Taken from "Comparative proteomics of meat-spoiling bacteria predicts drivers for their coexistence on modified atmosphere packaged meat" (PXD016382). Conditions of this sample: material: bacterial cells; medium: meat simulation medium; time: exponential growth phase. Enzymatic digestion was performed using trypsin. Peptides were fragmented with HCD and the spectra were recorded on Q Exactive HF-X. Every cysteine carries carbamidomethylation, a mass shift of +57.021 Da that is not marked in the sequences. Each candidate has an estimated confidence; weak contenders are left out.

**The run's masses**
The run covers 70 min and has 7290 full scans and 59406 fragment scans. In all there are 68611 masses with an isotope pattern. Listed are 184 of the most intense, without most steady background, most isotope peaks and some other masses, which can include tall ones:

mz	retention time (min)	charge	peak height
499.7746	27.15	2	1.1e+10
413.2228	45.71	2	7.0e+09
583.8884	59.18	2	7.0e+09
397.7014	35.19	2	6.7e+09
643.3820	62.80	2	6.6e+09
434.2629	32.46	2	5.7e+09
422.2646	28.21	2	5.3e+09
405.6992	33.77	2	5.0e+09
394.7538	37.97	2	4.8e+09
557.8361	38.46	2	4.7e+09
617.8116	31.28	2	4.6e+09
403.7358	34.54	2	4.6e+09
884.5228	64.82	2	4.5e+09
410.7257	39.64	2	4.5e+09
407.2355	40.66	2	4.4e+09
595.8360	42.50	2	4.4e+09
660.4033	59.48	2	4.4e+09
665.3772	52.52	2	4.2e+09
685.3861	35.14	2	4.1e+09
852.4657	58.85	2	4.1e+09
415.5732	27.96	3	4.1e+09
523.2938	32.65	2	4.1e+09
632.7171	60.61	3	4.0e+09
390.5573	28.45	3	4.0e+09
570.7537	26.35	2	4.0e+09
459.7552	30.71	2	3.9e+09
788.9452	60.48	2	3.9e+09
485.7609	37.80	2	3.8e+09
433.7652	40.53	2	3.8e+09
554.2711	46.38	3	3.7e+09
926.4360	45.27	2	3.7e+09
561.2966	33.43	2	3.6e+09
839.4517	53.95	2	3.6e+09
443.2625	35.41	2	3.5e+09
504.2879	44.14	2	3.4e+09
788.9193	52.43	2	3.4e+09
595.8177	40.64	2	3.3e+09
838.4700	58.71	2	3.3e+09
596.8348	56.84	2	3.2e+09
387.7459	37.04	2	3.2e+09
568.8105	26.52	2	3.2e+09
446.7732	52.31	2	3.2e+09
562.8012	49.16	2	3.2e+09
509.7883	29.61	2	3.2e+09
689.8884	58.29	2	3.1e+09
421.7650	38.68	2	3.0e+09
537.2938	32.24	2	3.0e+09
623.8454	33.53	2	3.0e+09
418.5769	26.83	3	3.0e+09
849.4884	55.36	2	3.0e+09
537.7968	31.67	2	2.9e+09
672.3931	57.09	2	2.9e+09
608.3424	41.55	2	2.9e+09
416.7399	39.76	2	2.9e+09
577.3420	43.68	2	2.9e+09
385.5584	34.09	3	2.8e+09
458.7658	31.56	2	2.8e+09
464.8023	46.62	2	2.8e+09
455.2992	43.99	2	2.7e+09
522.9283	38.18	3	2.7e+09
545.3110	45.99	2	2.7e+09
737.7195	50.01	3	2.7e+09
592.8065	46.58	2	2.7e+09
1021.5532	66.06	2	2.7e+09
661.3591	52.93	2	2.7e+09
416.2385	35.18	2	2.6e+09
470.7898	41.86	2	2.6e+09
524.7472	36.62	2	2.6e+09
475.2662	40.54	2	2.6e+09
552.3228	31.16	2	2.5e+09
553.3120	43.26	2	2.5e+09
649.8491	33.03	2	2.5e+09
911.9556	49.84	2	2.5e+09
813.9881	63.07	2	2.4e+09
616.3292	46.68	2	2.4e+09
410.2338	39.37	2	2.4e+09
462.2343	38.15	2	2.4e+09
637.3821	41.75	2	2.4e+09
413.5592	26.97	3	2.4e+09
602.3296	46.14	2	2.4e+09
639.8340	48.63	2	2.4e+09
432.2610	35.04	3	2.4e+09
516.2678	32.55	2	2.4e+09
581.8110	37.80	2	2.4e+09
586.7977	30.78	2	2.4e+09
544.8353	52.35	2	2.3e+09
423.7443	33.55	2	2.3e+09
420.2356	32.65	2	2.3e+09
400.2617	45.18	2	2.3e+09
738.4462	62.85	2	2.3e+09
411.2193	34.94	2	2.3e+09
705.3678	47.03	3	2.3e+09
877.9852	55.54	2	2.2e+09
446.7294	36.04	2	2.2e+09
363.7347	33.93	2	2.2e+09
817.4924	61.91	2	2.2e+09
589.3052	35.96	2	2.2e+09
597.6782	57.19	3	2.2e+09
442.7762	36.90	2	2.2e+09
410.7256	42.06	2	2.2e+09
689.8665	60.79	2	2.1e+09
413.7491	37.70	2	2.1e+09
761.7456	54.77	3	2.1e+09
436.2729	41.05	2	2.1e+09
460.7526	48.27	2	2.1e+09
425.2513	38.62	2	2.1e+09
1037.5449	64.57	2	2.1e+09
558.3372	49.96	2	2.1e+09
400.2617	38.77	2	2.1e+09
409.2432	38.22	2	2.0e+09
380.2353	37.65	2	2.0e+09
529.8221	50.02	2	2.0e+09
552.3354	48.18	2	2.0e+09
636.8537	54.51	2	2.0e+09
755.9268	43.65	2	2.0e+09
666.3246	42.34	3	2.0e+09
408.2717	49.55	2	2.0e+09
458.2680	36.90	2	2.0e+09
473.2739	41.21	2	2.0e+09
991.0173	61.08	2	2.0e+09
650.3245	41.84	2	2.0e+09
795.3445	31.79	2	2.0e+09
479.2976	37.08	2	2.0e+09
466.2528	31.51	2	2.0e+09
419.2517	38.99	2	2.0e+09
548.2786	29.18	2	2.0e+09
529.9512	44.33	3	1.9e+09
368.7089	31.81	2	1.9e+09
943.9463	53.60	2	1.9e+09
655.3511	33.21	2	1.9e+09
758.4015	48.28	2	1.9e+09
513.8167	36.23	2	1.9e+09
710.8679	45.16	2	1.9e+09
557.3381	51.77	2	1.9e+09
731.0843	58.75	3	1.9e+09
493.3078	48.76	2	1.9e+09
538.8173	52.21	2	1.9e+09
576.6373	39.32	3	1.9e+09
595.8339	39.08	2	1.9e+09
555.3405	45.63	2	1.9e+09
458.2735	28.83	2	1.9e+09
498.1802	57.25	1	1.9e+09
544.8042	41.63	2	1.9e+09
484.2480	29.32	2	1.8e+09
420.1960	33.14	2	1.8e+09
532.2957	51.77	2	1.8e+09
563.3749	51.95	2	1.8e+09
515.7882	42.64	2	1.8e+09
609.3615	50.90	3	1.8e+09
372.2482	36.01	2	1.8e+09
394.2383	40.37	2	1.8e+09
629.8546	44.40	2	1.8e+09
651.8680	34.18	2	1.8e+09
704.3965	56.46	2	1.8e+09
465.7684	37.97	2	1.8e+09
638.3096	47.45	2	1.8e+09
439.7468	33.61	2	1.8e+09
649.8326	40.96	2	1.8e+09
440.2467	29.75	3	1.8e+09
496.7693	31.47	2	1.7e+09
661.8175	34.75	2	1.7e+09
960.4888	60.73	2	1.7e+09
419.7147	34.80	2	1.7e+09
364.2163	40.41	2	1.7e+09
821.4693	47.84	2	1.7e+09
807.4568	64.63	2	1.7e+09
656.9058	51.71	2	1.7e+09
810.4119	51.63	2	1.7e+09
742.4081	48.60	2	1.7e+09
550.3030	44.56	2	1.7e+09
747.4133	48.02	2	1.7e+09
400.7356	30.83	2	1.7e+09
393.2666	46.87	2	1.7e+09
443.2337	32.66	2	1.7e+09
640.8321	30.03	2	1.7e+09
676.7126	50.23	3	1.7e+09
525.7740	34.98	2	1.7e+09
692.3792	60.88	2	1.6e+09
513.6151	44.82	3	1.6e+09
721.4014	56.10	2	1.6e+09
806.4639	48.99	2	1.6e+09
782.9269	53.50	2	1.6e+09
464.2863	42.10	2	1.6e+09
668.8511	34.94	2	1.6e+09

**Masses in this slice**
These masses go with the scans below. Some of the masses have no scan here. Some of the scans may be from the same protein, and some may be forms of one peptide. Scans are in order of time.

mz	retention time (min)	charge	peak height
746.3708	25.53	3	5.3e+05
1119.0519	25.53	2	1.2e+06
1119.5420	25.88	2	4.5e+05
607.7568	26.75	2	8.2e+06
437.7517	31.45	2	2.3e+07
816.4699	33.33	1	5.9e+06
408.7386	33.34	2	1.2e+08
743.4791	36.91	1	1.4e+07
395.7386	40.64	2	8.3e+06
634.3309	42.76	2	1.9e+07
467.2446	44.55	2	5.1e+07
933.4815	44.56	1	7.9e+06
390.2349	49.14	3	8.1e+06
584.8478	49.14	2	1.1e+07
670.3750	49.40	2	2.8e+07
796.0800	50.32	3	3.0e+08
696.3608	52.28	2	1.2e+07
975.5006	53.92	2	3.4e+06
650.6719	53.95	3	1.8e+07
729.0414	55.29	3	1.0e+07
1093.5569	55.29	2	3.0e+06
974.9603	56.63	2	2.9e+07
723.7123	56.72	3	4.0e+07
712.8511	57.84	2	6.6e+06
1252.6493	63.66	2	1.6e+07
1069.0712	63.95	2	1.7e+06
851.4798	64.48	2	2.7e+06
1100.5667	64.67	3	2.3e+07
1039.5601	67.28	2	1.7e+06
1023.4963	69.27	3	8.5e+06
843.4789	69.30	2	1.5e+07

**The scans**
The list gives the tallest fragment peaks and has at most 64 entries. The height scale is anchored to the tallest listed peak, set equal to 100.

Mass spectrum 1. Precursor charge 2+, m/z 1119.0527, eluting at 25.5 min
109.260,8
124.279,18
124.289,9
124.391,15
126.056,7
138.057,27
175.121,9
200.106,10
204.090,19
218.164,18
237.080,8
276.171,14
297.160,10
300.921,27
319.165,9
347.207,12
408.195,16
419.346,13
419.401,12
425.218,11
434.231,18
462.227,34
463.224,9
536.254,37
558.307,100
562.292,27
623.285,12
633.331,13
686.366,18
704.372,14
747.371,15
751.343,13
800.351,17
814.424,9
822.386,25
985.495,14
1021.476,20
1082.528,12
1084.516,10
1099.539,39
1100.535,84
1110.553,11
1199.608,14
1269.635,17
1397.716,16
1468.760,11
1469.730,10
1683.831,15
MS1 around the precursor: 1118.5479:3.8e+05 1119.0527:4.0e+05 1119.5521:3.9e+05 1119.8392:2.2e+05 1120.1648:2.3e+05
Likeliest peptide: EPAQQSQAQAVNGNQQPNATR [0.99]
Assignments: y1+ 175.121; y2+ 276.171; y3+ 347.207; y5+ 558.307; y6+ 686.366; y7+ 814.424; y9+ 985.495; y10+ 1099.539; y12+ 1269.635; y13+ 1397.716; y14+ 1468.760; y16+ 1683.831; b4-H2O+ 408.195; b5-H2O+ 536.254; b6-H2O+ 623.285; b7-H2O+ 751.343; b8-H2O+ 822.386; b10-H2O+ 1021.476; int AQ 200.106; int PAQ 297.160; int PAQQ 425.218

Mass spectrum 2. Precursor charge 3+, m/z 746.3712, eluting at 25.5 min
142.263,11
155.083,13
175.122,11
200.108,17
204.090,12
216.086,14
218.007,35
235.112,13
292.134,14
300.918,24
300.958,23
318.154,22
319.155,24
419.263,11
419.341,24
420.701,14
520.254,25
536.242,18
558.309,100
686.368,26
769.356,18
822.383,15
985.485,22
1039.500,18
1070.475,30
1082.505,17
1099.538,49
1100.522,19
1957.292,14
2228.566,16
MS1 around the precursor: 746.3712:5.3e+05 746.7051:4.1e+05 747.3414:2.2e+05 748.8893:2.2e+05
The same neutral mass as scan 1, in a different charge state and at about the same time. The peaks in common include scan 1's y1+, y5+, y6+, y9+ and y10+.
Likeliest peptide: EPAQQSQAQAVNGNQQPNATR [0.90]
Assignments: y1+ 175.122; y5+ 558.309; y6+ 686.368; y9+ 985.485; y10+ 1099.538; b7+ 769.356; b10+ 1039.500; y10-NH3+ 1082.505; b8-H2O+ 822.383; int AQ 200.108

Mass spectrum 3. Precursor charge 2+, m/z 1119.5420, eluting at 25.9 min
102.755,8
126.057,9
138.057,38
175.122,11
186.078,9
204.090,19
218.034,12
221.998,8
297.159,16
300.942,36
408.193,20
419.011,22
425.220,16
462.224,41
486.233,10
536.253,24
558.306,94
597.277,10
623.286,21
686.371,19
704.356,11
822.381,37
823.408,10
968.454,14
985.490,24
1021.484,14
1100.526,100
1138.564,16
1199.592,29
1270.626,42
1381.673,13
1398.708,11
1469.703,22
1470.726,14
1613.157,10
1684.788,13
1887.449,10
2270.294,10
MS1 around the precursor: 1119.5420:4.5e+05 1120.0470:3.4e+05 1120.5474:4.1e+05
Relative to scan 2, this peptide measures about 0.98 Da heavier. Recurring here: scan 2's y1+, y5+, y6+ and y9+. Moved by the same mass: that scan's y10+ to 1100.526.
Likeliest peptide: EPAQQSQAQAVN(deam)GNQQPNATR [0.90]
Assignments: y1+ 175.122; y5+ 558.306; y6+ 686.371; y9+ 985.490; y10+ 1100.526; y11+ 1199.592; y12+ 1270.626; y13+ 1398.708; b9+ 968.454; b11+ 1138.564; y13-NH3+ 1381.673; b4-H2O+ 408.193; b5-H2O+ 536.253; b6-H2O+ 623.286; b8-H2O+ 822.381; b10-H2O+ 1021.484; int PAQ 297.159; int PAQQ 425.220

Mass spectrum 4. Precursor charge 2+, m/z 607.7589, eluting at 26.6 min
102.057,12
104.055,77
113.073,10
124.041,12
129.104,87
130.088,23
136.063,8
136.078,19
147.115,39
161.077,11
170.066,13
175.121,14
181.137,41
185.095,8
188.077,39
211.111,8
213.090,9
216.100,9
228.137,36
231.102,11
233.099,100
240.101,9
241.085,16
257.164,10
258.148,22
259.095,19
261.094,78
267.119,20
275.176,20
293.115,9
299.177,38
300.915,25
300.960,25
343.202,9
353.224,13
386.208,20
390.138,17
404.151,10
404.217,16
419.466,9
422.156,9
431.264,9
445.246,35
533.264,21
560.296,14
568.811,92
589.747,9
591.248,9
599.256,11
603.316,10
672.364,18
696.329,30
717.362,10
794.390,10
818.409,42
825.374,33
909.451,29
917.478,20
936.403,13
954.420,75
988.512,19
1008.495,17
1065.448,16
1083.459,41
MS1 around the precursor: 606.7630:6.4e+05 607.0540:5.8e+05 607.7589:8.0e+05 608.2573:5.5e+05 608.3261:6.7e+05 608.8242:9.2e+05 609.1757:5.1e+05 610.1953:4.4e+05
Likeliest peptide: MEEEYEEQK [0.99]
Assignments: y1+ 147.115; y2+ 275.176; y3+ 404.217; y4+ 533.264; y5+ 696.329; y6+ 825.374; y7+ 954.420; y8+ 1083.459; b2+ 261.094; b3+ 390.138; y1-H2O+ 129.104; y1-NH3+ 130.088; y2-H2O+ 257.164; y2-NH3+ 258.148; y3-H2O+ 386.208; y7-H2O+ 936.403; y8-H2O+ 1065.448; a2+ 233.099; int EE-CO 231.102; int EE-H2O 241.085; int EE 259.095; int EY 293.115; immonium E 102.057; immonium M 104.055; immonium Y 136.078

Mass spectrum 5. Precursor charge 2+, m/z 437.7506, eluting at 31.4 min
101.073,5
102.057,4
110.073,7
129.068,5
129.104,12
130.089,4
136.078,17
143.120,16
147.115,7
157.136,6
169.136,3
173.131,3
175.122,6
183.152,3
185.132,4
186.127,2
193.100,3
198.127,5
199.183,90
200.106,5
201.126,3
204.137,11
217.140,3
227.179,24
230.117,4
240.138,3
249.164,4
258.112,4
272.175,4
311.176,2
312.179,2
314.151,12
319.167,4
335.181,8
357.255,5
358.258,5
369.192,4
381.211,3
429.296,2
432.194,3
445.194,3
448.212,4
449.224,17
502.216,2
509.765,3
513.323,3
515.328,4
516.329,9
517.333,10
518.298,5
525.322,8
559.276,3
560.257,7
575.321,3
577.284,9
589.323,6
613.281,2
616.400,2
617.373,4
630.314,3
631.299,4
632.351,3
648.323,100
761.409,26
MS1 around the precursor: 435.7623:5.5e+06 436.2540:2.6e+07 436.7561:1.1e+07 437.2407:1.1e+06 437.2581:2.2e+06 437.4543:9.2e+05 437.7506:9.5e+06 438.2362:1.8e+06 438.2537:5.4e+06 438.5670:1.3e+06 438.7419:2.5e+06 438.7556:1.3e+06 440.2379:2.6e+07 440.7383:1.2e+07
Likeliest peptide: LLAQNMGK [0.99]
Assignments: y1+ 147.115; y2+ 204.137; y3+ 335.181; y4+ 449.224; y5+ 577.284; y6+ 648.323; y7+ 761.409; y7++ 381.211; b2+ 227.179; y1-H2O+ 129.104; y1-NH3+ 130.089; y2-H2O+ 186.127; y4-NH3+ 432.194; y5-NH3+ 560.257; y6-NH3+ 631.299; a2+ 199.183; int LA-CO 157.136; int LA 185.132; int AQ 200.106; int AQN 314.151; int AQNM 445.194; immonium Q 101.073

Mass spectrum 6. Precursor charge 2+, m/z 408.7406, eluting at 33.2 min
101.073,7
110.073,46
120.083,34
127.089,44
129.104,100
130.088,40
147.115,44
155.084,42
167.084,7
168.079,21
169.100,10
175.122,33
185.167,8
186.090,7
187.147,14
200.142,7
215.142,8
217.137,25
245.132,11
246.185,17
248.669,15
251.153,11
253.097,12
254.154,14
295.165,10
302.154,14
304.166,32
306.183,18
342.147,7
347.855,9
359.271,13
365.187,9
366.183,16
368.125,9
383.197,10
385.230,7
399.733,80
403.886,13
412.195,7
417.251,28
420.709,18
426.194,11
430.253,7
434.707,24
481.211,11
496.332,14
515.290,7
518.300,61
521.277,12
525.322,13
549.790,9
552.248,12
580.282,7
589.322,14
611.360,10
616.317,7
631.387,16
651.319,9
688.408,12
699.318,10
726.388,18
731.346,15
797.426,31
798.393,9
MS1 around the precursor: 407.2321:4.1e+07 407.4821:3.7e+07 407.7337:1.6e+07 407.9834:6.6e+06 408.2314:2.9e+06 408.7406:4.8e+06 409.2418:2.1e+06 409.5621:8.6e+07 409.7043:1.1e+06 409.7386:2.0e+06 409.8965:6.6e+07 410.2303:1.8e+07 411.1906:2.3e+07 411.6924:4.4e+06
Likeliest peptide: QGITIER [0.90]
Assignments: y1+ 175.122; y2+ 304.166; y3+ 417.251; y4+ 518.300; y5+ 631.387; y6+ 688.408; b2+ 186.090; b2-H2O+ 168.079; b4-NH3+ 383.197; a1+ 101.073; precursor-H2O++ 399.733
Apparently also in the isolation window: KGPFADDHLVK [z=3] - y1+ 147.115; y2+ 246.185; y3+ 359.271; b4+ 430.253; y4+ 496.332; y5+ 611.360; b6+ 616.317; y6+ 726.388; b7+ 731.346; y7+ 797.426

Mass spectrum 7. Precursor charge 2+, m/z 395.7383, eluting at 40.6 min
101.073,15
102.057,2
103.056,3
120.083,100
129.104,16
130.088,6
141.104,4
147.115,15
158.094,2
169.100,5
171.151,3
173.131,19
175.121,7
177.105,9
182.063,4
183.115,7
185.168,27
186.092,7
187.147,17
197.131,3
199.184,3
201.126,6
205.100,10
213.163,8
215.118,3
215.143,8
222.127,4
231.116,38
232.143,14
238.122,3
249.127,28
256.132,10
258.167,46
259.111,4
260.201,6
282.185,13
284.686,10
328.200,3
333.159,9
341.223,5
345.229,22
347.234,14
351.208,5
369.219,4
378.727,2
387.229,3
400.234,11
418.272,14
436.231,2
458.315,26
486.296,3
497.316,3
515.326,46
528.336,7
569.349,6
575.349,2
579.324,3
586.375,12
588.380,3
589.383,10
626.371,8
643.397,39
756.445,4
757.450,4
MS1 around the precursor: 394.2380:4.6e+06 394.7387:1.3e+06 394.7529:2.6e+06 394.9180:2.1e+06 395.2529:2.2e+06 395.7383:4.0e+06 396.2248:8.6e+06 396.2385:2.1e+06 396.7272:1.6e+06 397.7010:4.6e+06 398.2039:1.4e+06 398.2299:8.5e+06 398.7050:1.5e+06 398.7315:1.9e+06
Likeliest peptide: FGQILGR [0.99]
Assignments: y1+ 175.121; y2+ 232.143; y3+ 345.229; y4+ 458.315; y5+ 586.375; y6+ 643.397; b2+ 205.100; b3+ 333.159; y1-NH3+ 158.094; y2-NH3+ 215.118; y3-NH3+ 328.200; y5-NH3+ 569.349; y6-NH3+ 626.371; a2+ 177.105; immonium Q 101.073; immonium F 120.083

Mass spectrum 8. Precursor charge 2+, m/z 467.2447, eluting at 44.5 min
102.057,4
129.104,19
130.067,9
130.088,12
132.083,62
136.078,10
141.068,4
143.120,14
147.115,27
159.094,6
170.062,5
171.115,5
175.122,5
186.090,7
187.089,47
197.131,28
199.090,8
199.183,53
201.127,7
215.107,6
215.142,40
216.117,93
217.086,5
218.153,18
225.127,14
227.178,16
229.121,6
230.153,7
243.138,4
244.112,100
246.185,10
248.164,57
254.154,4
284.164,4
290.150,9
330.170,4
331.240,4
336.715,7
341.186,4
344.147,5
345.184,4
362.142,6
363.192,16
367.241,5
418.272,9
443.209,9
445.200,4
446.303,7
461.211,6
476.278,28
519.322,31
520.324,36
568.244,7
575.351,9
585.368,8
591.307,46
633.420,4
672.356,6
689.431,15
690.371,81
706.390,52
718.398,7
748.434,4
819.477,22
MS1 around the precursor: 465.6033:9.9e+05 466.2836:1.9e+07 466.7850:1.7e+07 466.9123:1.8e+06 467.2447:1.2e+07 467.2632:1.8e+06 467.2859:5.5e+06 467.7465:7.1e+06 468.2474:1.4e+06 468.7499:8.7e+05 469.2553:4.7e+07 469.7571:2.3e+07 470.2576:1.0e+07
Likeliest peptide: GWVDLDTK [0.99]
Assignments: y1+ 147.115; y2+ 248.164; y3+ 363.192; y4+ 476.278; y5+ 591.307; y6+ 690.371; b2+ 244.112; y1-H2O+ 129.104; y1-NH3+ 130.088; y2-H2O+ 230.153; y3-H2O+ 345.184; a2+ 216.117; int DL-CO 201.127; int VD 215.107; int DT 217.086; int DL 229.121; int LDT 330.170; int DLDT 445.200; immonium W 159.094
Apparently also in the isolation window: ELGLTSIAK [z=2] - y2+ 218.153; b2+ 243.138; y3+ 331.240; y4+ 418.272; y5+ 519.322; y7+ 689.431

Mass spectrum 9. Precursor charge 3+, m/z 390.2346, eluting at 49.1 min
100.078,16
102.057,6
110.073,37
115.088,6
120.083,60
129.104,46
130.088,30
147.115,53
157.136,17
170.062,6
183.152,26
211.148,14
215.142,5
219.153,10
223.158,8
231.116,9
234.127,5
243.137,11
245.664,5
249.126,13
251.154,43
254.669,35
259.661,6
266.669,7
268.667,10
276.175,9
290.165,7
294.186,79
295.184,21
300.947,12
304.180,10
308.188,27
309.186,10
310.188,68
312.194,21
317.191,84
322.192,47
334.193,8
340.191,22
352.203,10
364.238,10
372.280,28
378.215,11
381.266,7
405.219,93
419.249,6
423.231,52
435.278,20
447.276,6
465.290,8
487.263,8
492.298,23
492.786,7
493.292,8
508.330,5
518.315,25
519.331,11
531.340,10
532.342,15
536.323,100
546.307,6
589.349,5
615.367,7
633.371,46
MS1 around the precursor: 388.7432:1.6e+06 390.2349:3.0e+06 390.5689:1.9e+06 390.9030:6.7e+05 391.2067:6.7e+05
Likeliest peptide: ALHLTPIEFK [0.99]
Assignments: y1+ 147.115; y2+ 294.186; y3+ 423.231; y8++ 492.786; b3+ 322.192; b4+ 435.278; b5+ 536.323; b5++ 268.667; b6++ 317.191; y1-H2O+ 129.104; y1-NH3+ 130.088; y2-H2O+ 276.175; y3-H2O+ 405.219; b3-H2O+ 304.180; b5-H2O+ 518.315; b5-H2O++ 259.661; b6-H2O+ 615.367; b6-H2O++ 308.188; a2+ 157.136; a5+ 508.330; int PI-CO 183.152; int PI 211.148; int LT 215.142; int LH-CO 223.158; int IE 243.137; int LH 251.154; int LTP 312.194; int HLT-H2O 334.193; int PIE 340.191; int HLT 352.203; int LHL 364.238; int LHLT 465.290; int PIEF 487.263; immonium E 102.057; immonium H 110.073; immonium F 120.083; y8++ iso1 493.292

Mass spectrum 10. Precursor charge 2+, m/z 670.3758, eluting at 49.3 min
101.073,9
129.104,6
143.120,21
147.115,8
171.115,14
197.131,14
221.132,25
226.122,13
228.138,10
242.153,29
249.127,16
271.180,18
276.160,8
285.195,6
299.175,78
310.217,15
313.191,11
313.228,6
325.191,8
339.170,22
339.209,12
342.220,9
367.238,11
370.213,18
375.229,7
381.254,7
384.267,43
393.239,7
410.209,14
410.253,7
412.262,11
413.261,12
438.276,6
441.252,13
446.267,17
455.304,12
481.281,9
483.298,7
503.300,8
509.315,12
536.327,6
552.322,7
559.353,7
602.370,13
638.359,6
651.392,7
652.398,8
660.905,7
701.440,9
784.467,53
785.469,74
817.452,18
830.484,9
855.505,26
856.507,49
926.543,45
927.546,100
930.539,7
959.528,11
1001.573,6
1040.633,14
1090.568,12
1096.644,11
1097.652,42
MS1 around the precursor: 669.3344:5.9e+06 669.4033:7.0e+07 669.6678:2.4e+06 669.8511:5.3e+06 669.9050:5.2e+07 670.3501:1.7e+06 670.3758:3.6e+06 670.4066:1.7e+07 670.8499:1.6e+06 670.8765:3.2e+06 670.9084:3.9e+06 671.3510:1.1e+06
Likeliest peptide: (pyro)-QVQAIANEIKDK [0.90]
Assignments: y1+ 147.115; y7+ 817.452; y8+ 930.539; y9+ 1001.573; b3+ 339.170; b4+ 410.209; y1-H2O+ 129.104; immonium Q 101.073

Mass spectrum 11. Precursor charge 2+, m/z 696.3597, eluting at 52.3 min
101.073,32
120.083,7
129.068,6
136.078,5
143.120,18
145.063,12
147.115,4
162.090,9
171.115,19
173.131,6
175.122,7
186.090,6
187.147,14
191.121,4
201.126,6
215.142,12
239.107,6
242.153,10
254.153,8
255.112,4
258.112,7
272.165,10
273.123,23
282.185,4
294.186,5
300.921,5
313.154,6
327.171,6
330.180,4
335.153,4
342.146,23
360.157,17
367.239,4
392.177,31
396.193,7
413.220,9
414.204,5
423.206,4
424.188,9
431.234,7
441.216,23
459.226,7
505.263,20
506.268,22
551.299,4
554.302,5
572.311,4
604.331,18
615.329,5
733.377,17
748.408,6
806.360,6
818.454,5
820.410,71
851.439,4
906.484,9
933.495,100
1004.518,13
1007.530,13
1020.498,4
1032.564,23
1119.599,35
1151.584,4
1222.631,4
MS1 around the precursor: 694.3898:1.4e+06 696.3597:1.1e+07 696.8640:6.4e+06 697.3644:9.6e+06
Likeliest peptide: SGQSVLSEVIGCR [0.99]
Assignments: y1+ 175.122; y2+ 335.153; y3+ 392.177; y4+ 505.263; y5+ 604.331; y6+ 733.377; y7+ 820.410; y8+ 933.495; y9+ 1032.564; y10+ 1119.599; b2+ 145.063; b3+ 273.123; b4+ 360.157; b5+ 459.226; b6+ 572.311; y10-H2O++ 551.299; y11-H2O++ 615.329; b3-H2O+ 255.112; b4-H2O+ 342.146; b5-H2O+ 441.216; b6-H2O+ 554.302; a5+ 431.234; int LS-CO 173.131; int GQ 186.090; int LS 201.126; immonium Q 101.073
Apparently also in the isolation window: AVAFGEALQPDFK [z=2] - y1+ 147.115; b2+ 171.115; b3+ 242.153; y2+ 294.186; y4+ 506.268; y7+ 818.454; y9+ 1004.518; y10+ 1151.584; y11+ 1222.631

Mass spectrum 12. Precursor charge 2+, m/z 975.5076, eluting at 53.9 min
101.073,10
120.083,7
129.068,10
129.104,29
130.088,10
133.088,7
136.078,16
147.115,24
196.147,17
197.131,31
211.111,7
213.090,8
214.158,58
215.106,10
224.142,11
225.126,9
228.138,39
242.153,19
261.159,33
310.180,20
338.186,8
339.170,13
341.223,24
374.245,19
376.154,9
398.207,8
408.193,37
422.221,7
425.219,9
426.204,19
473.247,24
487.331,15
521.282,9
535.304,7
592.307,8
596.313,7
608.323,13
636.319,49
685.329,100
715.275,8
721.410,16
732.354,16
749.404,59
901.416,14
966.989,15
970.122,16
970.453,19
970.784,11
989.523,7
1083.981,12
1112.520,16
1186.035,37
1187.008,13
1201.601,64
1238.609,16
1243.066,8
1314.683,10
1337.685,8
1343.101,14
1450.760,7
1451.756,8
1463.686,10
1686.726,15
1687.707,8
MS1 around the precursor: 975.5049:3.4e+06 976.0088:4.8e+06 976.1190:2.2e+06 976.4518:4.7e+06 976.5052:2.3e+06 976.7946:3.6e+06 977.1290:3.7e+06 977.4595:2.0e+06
Likeliest peptide: DVIGNHIPDNSWDILNK [0.99]
Assignments: y1+ 147.115; y2+ 261.159; y3+ 374.245; y4+ 487.331; y8+ 989.523; y10+ 1201.601; y11+ 1314.683; y12+ 1451.756; b2+ 215.106; b6+ 636.319; b7+ 749.404; b13+ 1463.686; y1-H2O+ 129.104; y1-NH3+ 130.088; b3-H2O+ 310.180; a6+ 608.323; a7+ 721.410; precursor-NH3++ 966.989; int ILN 341.223; int IGNH 422.221; int PDNSWD 715.275

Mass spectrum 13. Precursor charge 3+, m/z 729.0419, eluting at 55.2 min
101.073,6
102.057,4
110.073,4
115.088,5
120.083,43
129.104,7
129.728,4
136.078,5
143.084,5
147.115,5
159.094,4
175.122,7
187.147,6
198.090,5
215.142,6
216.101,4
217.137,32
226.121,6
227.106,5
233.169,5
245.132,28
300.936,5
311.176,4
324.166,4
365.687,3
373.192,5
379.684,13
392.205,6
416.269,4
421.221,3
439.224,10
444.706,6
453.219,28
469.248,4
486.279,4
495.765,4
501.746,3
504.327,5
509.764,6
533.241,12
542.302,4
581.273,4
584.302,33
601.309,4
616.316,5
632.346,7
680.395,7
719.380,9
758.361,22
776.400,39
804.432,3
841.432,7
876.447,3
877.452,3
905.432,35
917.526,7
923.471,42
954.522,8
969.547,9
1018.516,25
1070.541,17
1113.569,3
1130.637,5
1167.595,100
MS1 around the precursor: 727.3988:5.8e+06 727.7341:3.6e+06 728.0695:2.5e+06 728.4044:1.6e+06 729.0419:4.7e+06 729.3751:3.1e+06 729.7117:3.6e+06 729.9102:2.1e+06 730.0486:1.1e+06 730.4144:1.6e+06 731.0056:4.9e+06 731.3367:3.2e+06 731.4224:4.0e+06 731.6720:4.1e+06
Likeliest peptide: AAM(ox)KDPQFIPFFGSSELQR [0.99]
Assignments: y1+ 175.122; y3+ 416.269; y5+ 632.346; y6+ 719.380; y7+ 776.400; y8+ 923.471; y9+ 1070.541; y10+ 1167.595; y10++ 584.302; b2+ 143.084; b7+ 758.361; b7++ 379.684; b8+ 905.432; b8++ 453.219; b9+ 1018.516; b9++ 509.764; b3-CH4SO+ 226.121; b5-CH4SO+ 469.248; b8-CH4SO+ 841.432; b8-NH3++ 444.706; b9-CH4SO+ 954.522; a2+ 115.088; int PF-CO 217.137; int PF 245.132; int PQF 373.192; int PFF 392.205; int PQFI 486.279; immonium Q 101.073; immonium E 102.057; immonium F 120.083

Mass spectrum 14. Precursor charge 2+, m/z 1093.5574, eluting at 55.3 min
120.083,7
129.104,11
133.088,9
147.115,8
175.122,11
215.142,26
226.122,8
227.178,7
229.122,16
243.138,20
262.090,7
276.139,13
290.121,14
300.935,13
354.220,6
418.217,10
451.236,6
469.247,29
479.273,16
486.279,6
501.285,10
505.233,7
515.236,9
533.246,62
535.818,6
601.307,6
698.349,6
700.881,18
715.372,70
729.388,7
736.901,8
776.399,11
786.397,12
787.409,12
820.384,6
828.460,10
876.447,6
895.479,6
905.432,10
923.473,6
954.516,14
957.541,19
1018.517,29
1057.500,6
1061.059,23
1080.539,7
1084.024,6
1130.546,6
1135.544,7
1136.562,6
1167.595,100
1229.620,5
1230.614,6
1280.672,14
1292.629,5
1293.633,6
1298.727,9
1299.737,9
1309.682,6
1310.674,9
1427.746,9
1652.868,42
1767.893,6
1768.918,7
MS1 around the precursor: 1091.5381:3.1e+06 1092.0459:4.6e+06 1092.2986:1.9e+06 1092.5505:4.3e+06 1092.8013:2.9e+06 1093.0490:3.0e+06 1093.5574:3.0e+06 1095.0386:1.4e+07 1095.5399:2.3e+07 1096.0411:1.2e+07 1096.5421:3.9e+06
Likeliest peptide: AAM(ox)KDPQFIPFFGSSELQR selected as M+1 [0.99]
Assignments: y1+ 175.122; y7+ 776.399; y8+ 923.473; y10+ 1167.595; y11+ 1280.672; y12+ 1427.746; y14+ 1652.868; y15+ 1767.893; b3+ 290.121; b4+ 418.217; b5+ 533.246; b8+ 905.432; b9+ 1018.517; b3-CH4SO+ 226.122; b4-CH4SO+ 354.220; b5-CH4SO+ 469.247; b5-H2O+ 515.236; b9-CH4SO+ 954.516; precursor-CH4SO++ 1061.059; int PQFI 486.279; immonium F 120.083

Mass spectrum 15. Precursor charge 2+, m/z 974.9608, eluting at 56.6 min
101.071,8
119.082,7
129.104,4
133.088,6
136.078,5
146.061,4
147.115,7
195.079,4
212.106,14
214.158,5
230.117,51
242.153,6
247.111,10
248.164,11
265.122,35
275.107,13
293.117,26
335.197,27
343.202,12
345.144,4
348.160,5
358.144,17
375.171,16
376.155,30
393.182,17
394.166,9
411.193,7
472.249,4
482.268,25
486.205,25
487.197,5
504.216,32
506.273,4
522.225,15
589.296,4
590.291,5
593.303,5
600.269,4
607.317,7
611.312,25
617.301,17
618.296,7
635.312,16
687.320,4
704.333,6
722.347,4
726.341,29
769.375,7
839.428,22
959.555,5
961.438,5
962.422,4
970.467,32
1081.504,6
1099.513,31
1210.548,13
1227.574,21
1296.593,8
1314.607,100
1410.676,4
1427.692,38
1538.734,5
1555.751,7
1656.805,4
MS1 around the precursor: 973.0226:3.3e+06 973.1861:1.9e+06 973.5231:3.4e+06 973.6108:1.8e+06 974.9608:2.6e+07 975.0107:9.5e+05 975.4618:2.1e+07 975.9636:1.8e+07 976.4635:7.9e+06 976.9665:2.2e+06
Likeliest peptide: EYTQLSQEMLDEFSTK [0.99]
Assignments: y1+ 147.115; y2+ 248.164; y3+ 335.197; y4+ 482.268; y5+ 611.312; y6+ 726.341; y7+ 839.428; y8+ 970.467; y9+ 1099.513; y10+ 1227.574; y11+ 1314.607; y12+ 1427.692; y13+ 1555.751; y14+ 1656.805; b2+ 293.117; b3+ 394.166; b4+ 522.225; b5+ 635.312; b6+ 722.347; y1-H2O+ 129.104; y5-H2O+ 593.303; y9-H2O+ 1081.504; y10-NH3+ 1210.548; y11-H2O+ 1296.593; y12-NH3+ 1410.676; y13-NH3+ 1538.734; y13-H2O++ 769.375; b2-H2O+ 275.107; b3-H2O+ 376.155; b4-H2O+ 504.216; b5-H2O+ 617.301; b6-H2O+ 704.333; b8-H2O+ 961.438; b8-NH3+ 962.422; a2+ 265.122; a5+ 607.317; int TQ-H2O 212.106; int QL-CO 214.158; int TQ 230.117; int QL 242.153; int TQL 343.202; int SQE 345.144; int YTQ-H2O 375.171; int YTQ 393.182; immonium Q 101.071; immonium Y 136.078

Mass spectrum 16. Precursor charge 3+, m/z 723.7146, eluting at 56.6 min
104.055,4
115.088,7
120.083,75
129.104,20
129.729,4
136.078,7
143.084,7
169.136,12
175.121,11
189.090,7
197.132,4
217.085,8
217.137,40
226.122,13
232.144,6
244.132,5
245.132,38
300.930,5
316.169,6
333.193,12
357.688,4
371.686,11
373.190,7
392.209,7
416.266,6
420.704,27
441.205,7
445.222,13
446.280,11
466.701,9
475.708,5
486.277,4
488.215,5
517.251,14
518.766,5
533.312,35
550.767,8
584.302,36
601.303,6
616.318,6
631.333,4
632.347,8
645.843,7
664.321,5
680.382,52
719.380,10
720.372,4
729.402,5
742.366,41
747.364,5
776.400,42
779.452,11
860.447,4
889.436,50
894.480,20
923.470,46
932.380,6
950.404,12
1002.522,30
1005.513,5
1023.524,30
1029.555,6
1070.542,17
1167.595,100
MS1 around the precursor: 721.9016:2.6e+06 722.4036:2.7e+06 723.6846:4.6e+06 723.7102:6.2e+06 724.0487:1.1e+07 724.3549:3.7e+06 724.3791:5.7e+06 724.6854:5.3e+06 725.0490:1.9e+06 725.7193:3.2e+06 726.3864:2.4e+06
Compared with scan 13, this peptide measures about 15.98 Da lighter. Shared peaks include that scan's y3+, y5+, y6+, y7+, y8+, y9+, y10+ and y10++. Shifted by that mass, divided by the ion's charge: that scan's b7+ to 742.366, b7++ to 371.686, b8+ to 889.436, b8++ to 445.222, b9+ to 1002.522.
Likeliest peptide: AAMKDPQFIPFFGSSELQR [0.90]
Assignments: y1+ 175.121; y3+ 416.266; y5+ 632.347; y6+ 719.380; y7+ 776.400; y8+ 923.470; y9+ 1070.542; y10+ 1167.595; y10++ 584.302; b2+ 143.084; b5+ 517.251; b7+ 742.366; b7++ 371.686; b8+ 889.436; b8++ 445.222; b9+ 1002.522; y17-NH3++ 1005.513; a2+ 115.088; int SE-CO 189.090; int SE 217.085; int PF-CO 217.137; int PQ 226.122; int KD 244.132; int PF 245.132; int PQF 373.190; int PQFI 486.277; immonium M 104.055; immonium F 120.083

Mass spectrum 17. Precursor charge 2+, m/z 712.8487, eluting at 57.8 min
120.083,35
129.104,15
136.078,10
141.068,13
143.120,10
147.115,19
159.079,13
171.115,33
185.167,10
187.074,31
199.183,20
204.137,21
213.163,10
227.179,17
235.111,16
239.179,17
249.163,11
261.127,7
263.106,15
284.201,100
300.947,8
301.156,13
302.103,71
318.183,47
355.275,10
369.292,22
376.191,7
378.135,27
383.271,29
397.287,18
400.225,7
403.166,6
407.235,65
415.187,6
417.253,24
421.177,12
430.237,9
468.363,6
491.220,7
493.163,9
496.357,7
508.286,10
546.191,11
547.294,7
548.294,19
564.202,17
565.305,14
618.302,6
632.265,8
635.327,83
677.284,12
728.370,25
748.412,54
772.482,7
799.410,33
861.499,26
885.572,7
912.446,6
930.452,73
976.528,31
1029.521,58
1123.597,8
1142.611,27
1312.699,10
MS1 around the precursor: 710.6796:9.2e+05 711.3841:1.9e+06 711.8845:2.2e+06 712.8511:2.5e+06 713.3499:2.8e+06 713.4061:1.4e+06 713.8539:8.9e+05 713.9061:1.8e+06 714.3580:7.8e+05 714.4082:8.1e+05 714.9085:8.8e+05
Likeliest peptide: ADDFDLISMVNGK [0.99]
Assignments: y1+ 147.115; y2+ 204.137; y3+ 318.183; y4+ 417.253; y5+ 548.294; y6+ 635.327; y7+ 748.412; y8+ 861.499; y9+ 976.528; y10+ 1123.597; b2+ 187.074; b3+ 302.103; b5+ 564.202; b6+ 677.284; y1-H2O+ 129.104; y3-NH3+ 301.156; y4-NH3+ 400.225; y6-NH3+ 618.302; b5-H2O+ 546.191; a2+ 159.079; int FDL 376.191; int DDF 378.135; int DFDL 491.220; int DDFD 493.163; immonium F 120.083

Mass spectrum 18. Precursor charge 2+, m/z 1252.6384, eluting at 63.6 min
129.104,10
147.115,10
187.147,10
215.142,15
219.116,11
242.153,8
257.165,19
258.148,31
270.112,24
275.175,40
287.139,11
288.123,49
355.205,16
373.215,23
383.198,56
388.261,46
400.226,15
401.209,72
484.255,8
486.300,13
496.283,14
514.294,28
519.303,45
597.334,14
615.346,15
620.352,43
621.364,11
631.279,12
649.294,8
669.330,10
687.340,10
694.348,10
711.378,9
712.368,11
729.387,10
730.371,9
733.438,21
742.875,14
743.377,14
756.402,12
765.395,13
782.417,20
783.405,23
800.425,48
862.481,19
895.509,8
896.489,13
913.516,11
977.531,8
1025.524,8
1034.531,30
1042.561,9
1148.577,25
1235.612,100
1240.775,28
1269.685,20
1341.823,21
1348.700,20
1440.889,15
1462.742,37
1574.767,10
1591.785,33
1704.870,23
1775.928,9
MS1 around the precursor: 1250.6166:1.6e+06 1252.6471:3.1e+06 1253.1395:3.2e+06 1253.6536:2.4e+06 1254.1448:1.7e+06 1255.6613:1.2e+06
Likeliest peptide: ADTIITNALENISNGDELTMIQK [0.90]
Assignments: y1+ 147.115; y2+ 275.175; y3+ 388.261; y4+ 519.303; y5+ 620.352; y6+ 733.438; y7+ 862.481; y9+ 1034.531; y10+ 1148.577; y11+ 1235.612; y12+ 1348.700; y13+ 1462.742; y14+ 1591.785; y15+ 1704.870; b3+ 288.123; b4+ 401.209; b5+ 514.294; b6+ 615.346; b7+ 729.387; b8+ 800.425; b9+ 913.516; b10+ 1042.561; b12+ 1269.685; y1-H2O+ 129.104; y2-H2O+ 257.165; y2-NH3+ 258.148; y14-NH3+ 1574.767; b3-H2O+ 270.112; b4-H2O+ 383.198; b5-H2O+ 496.283; b6-H2O+ 597.334; b7-H2O+ 711.378; b8-H2O+ 782.417; b8-NH3+ 783.405; b9-H2O+ 895.509; b9-NH3+ 896.489; b10-NH3+ 1025.524; a4+ 373.215; a5+ 486.300; int TI-CO 187.147; int TI 215.142; int IQ 242.153; int TNA 287.139; int ITNA 400.226

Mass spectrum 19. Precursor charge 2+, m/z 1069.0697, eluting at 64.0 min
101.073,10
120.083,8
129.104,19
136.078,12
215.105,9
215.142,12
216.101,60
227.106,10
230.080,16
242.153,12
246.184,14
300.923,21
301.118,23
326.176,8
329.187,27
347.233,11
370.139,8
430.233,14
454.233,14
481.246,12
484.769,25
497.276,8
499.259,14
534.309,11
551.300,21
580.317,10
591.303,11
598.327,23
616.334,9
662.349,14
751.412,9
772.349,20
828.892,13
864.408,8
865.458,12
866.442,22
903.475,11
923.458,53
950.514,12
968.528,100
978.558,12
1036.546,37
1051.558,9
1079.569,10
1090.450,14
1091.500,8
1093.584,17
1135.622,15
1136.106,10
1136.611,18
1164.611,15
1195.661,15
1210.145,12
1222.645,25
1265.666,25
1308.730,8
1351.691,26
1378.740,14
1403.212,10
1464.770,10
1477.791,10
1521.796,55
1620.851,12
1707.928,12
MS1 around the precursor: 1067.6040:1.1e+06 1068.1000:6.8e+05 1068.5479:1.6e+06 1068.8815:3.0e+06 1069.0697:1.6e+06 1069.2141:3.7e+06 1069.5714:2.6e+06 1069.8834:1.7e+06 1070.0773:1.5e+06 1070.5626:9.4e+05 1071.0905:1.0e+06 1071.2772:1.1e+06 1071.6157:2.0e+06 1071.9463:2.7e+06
Likeliest peptide: SQLTSVGLESVLGGFADETKV [0.99]
Assignments: y2+ 246.184; y3+ 347.233; y5+ 591.303; y6+ 662.349; y8+ 866.442; y9+ 923.458; y10+ 1036.546; y11+ 1135.622; y12+ 1222.645; y13+ 1351.691; y14+ 1464.770; y15+ 1521.796; y16+ 1620.851; y17+ 1707.928; b2+ 216.101; b3+ 329.187; b4+ 430.233; b6+ 616.334; b5-H2O+ 499.259; b6-H2O+ 598.327; immonium Q 101.073; immonium F 120.083

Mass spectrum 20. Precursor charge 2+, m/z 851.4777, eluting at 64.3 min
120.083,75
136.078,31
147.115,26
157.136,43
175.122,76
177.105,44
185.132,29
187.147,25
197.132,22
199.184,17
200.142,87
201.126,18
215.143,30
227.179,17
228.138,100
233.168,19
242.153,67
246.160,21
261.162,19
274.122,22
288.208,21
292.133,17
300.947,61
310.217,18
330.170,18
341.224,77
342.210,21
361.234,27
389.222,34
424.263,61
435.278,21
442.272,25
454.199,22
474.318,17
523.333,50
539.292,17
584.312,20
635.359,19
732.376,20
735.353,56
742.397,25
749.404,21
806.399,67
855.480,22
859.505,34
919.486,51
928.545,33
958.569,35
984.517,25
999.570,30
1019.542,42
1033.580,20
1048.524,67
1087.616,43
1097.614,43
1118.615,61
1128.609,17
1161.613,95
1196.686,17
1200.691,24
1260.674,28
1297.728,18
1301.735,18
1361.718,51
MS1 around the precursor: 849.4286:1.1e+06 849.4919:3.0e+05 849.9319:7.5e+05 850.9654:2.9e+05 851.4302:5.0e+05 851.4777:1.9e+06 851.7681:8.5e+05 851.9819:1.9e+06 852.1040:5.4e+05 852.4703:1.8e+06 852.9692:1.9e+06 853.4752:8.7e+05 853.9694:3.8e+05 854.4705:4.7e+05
Likeliest peptide: NLLTVLELANEM(ox)VAR [0.99]
Assignments: y1+ 175.122; y2+ 246.160; y6+ 735.353; y7+ 806.399; y8+ 919.486; y9+ 1048.524; y10+ 1161.613; y11+ 1260.674; y12+ 1361.718; b2+ 228.138; b3+ 341.224; b4+ 442.272; y7-CH4SO+ 742.397; y8-CH4SO+ 855.480; y10-CH4SO+ 1097.614; y11-CH4SO+ 1196.686; y12-CH4SO+ 1297.728; b4-H2O+ 424.263; b5-H2O+ 523.333; a2+ 200.142; int VLE 342.210

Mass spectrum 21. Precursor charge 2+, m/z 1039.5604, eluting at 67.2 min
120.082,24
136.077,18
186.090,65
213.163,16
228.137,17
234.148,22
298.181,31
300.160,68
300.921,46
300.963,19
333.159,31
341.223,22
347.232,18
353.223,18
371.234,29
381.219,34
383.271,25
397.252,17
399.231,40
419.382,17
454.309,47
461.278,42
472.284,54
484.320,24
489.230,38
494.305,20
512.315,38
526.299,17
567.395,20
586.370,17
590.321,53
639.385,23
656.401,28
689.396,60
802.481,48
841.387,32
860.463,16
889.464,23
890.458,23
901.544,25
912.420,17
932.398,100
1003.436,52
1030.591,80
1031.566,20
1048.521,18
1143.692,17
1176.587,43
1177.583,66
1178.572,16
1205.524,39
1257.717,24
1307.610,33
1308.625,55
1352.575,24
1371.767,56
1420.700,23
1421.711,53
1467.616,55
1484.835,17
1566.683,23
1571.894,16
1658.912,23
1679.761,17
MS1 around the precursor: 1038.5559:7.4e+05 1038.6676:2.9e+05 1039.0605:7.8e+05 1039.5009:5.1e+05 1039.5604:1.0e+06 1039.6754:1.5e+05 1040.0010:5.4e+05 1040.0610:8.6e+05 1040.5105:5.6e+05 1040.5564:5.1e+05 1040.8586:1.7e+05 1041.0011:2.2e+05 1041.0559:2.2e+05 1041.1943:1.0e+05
Likeliest peptide: no reliable match

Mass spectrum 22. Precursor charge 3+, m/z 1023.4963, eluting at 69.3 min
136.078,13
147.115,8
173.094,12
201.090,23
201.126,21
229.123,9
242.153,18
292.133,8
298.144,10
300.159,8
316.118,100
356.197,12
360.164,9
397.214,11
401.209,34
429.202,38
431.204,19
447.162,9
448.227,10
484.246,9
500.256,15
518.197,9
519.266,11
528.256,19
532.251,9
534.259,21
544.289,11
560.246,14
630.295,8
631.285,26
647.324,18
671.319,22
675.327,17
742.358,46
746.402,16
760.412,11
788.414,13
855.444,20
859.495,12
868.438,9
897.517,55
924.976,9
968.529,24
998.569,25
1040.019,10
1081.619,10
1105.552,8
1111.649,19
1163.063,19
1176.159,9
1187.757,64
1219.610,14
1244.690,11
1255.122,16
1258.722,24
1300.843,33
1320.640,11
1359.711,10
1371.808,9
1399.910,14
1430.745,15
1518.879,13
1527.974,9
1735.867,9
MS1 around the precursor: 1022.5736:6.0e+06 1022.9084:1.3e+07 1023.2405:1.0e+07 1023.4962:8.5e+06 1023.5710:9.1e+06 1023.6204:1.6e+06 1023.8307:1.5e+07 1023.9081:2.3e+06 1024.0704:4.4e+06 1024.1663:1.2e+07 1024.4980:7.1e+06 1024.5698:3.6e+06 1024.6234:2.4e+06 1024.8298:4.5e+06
Likeliest peptide: AEDIMALDMTELSSMADYILIAHGNSEK [0.99]
Assignments: y1+ 147.115; y5+ 534.259; y6+ 671.319; y7+ 742.358; y8+ 855.444; y9+ 968.529; y10+ 1081.619; y11+ 1244.690; y12+ 1359.711; y13+ 1430.745; y16+ 1735.867; y16++ 868.438; y17++ 924.976; y19++ 1040.019; y20++ 1105.552; y21++ 1163.063; y22++ 1219.610; y23++ 1255.122; y24++ 1320.640; b2+ 201.090; b3+ 316.118; b4+ 429.202; b5+ 560.246; b6+ 631.285; a2+ 173.094; a4+ 401.209; a5+ 532.251; int LS 201.126; int DI 229.123; int ALD 300.159; int DIM 360.164; int DIMA 431.204; immonium Y 136.078

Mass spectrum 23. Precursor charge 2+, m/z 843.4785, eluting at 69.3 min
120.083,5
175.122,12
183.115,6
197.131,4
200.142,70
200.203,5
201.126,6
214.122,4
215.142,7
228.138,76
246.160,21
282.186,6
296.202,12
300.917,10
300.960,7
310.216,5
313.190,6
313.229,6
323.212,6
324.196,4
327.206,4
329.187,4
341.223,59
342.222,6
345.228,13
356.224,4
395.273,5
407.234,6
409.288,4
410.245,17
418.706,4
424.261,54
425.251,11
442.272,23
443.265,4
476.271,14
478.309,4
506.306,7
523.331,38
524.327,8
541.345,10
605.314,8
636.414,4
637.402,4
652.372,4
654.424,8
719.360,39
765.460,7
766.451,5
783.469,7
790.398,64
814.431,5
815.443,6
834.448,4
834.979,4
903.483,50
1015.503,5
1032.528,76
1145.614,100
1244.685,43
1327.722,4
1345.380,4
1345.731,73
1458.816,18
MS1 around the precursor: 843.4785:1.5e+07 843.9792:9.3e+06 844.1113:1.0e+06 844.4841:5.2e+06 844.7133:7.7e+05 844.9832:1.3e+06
Compared with scan 20, this peptide measures about 16.00 Da lighter. Recurring here: scan 20's b2+, b3+, b4+, y1+ and y2+. Shifted by that mass: scan 20's y6+ to 719.360, y7+ to 790.398, y8+ to 903.483, y9+ to 1032.528, y10+ to 1145.614.
Likeliest peptide: NLLTVLELANEMVAR [0.99]
Assignments: y1+ 175.122; y2+ 246.160; y3+ 345.228; y4+ 476.271; y5+ 605.314; y6+ 719.360; y7+ 790.398; y8+ 903.483; y9+ 1032.528; y10+ 1145.614; y11+ 1244.685; y12+ 1345.731; y13+ 1458.816; b2+ 228.138; b3+ 341.223; b4+ 442.272; b5+ 541.345; b6+ 654.424; b7+ 783.469; y9-NH3+ 1015.503; y12-H2O+ 1327.722; b3-H2O+ 323.212; b3-NH3+ 324.196; b4-H2O+ 424.261; b5-H2O+ 523.331; b6-H2O+ 636.414; b6-NH3+ 637.402; b7-H2O+ 765.460; b7-NH3+ 766.451; a2+ 200.142; a3+ 313.229; int TV-H2O 183.115; int LT-H2O 197.131; int TV 201.126; int LT 215.142; int LEL 356.224

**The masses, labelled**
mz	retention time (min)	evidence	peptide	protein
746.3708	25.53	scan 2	EPAQQSQAQAVNGNQQPNATR	sepF
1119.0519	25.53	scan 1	EPAQQSQAQAVNGNQQPNATR	sepF
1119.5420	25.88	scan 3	EPAQQSQAQAVN(deam)GNQQPNATR	sepF
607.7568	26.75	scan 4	MEEEYEEQK	sepF
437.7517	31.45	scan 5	LLAQNMGK	kdpE
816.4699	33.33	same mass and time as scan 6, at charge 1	QGITIER	rsfS
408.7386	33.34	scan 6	QGITIER	rsfS
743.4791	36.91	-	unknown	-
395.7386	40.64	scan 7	FGQILGR	ylmG
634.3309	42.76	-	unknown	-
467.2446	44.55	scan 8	GWVDLDTK	dltD
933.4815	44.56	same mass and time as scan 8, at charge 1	GWVDLDTK	dltD
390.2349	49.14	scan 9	ALHLTPIEFK	kdpE
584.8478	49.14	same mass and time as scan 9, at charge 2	ALHLTPIEFK	kdpE
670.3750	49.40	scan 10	(pyro)-QVQAIANEIKDK	rsfS
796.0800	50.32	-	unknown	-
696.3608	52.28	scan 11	SGQSVLSEVIGCR	polC
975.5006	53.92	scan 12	DVIGNHIPDNSWDILNK	dltD
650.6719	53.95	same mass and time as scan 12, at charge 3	DVIGNHIPDNSWDILNK	dltD
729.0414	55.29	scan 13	AAM(ox)KDPQFIPFFGSSELQR	dltD
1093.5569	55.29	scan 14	AAM(ox)KDPQFIPFFGSSELQR selected as M+1	dltD
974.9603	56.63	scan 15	EYTQLSQEMLDEFSTK	dltD
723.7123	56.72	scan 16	AAMKDPQFIPFFGSSELQR	dltD
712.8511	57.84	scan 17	ADDFDLISMVNGK	polC
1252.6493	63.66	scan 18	ADTIITNALENISNGDELTMIQK	dltD
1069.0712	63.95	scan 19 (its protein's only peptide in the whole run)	SQLTSVGLESVLGGFADETKV	Phage gp6-like head-tail connector protein (A0A1D2KDW8) (rests on one peptide)
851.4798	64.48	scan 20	NLLTVLELANEM(ox)VAR	polC
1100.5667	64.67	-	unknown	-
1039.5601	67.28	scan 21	unknown	-
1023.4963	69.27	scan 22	AEDIMALDMTELSSMADYILIAHGNSEK	rsfS
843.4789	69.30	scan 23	NLLTVLELANEMVAR	polC

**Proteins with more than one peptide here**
- Scans 1, 2, 3 and 4: 2 peptides of Cell division protein SepF (sepF, A0A1D2LWH4). These scans cover residues 17-25 and 33-53 of its 165 residues.
- Scans 5 and 9: 2 peptides of DNA-binding response regulator in two-component regulatory system with KdpD (kdpE, A0A2X0QFK5). These scans cover residues 150-159 and 163-170 of its 228 residues.
- Scans 6, 10 and 22: 3 peptides of Ribosomal silencing factor RsfS (rsfS, A0A2X0QDF1). These scans cover residues 20-59 and 63-69 of its 118 residues.
- Scans 8, 12, 13, 14, 15, 16 and 18: 5 peptides of Protein DltD (dltD, A0A291KH91). These scans cover residues 57-75, 180-202, 217-233, 327-342 and 377-384 of its 414 residues.
- Scans 11, 17, 20 and 23: 3 peptides of DNA polymerase III PolC-type (polC, A0A1D2JQL0). These scans cover residues 1196-1208, 1301-1313 and 1336-1350 of its 1439 residues.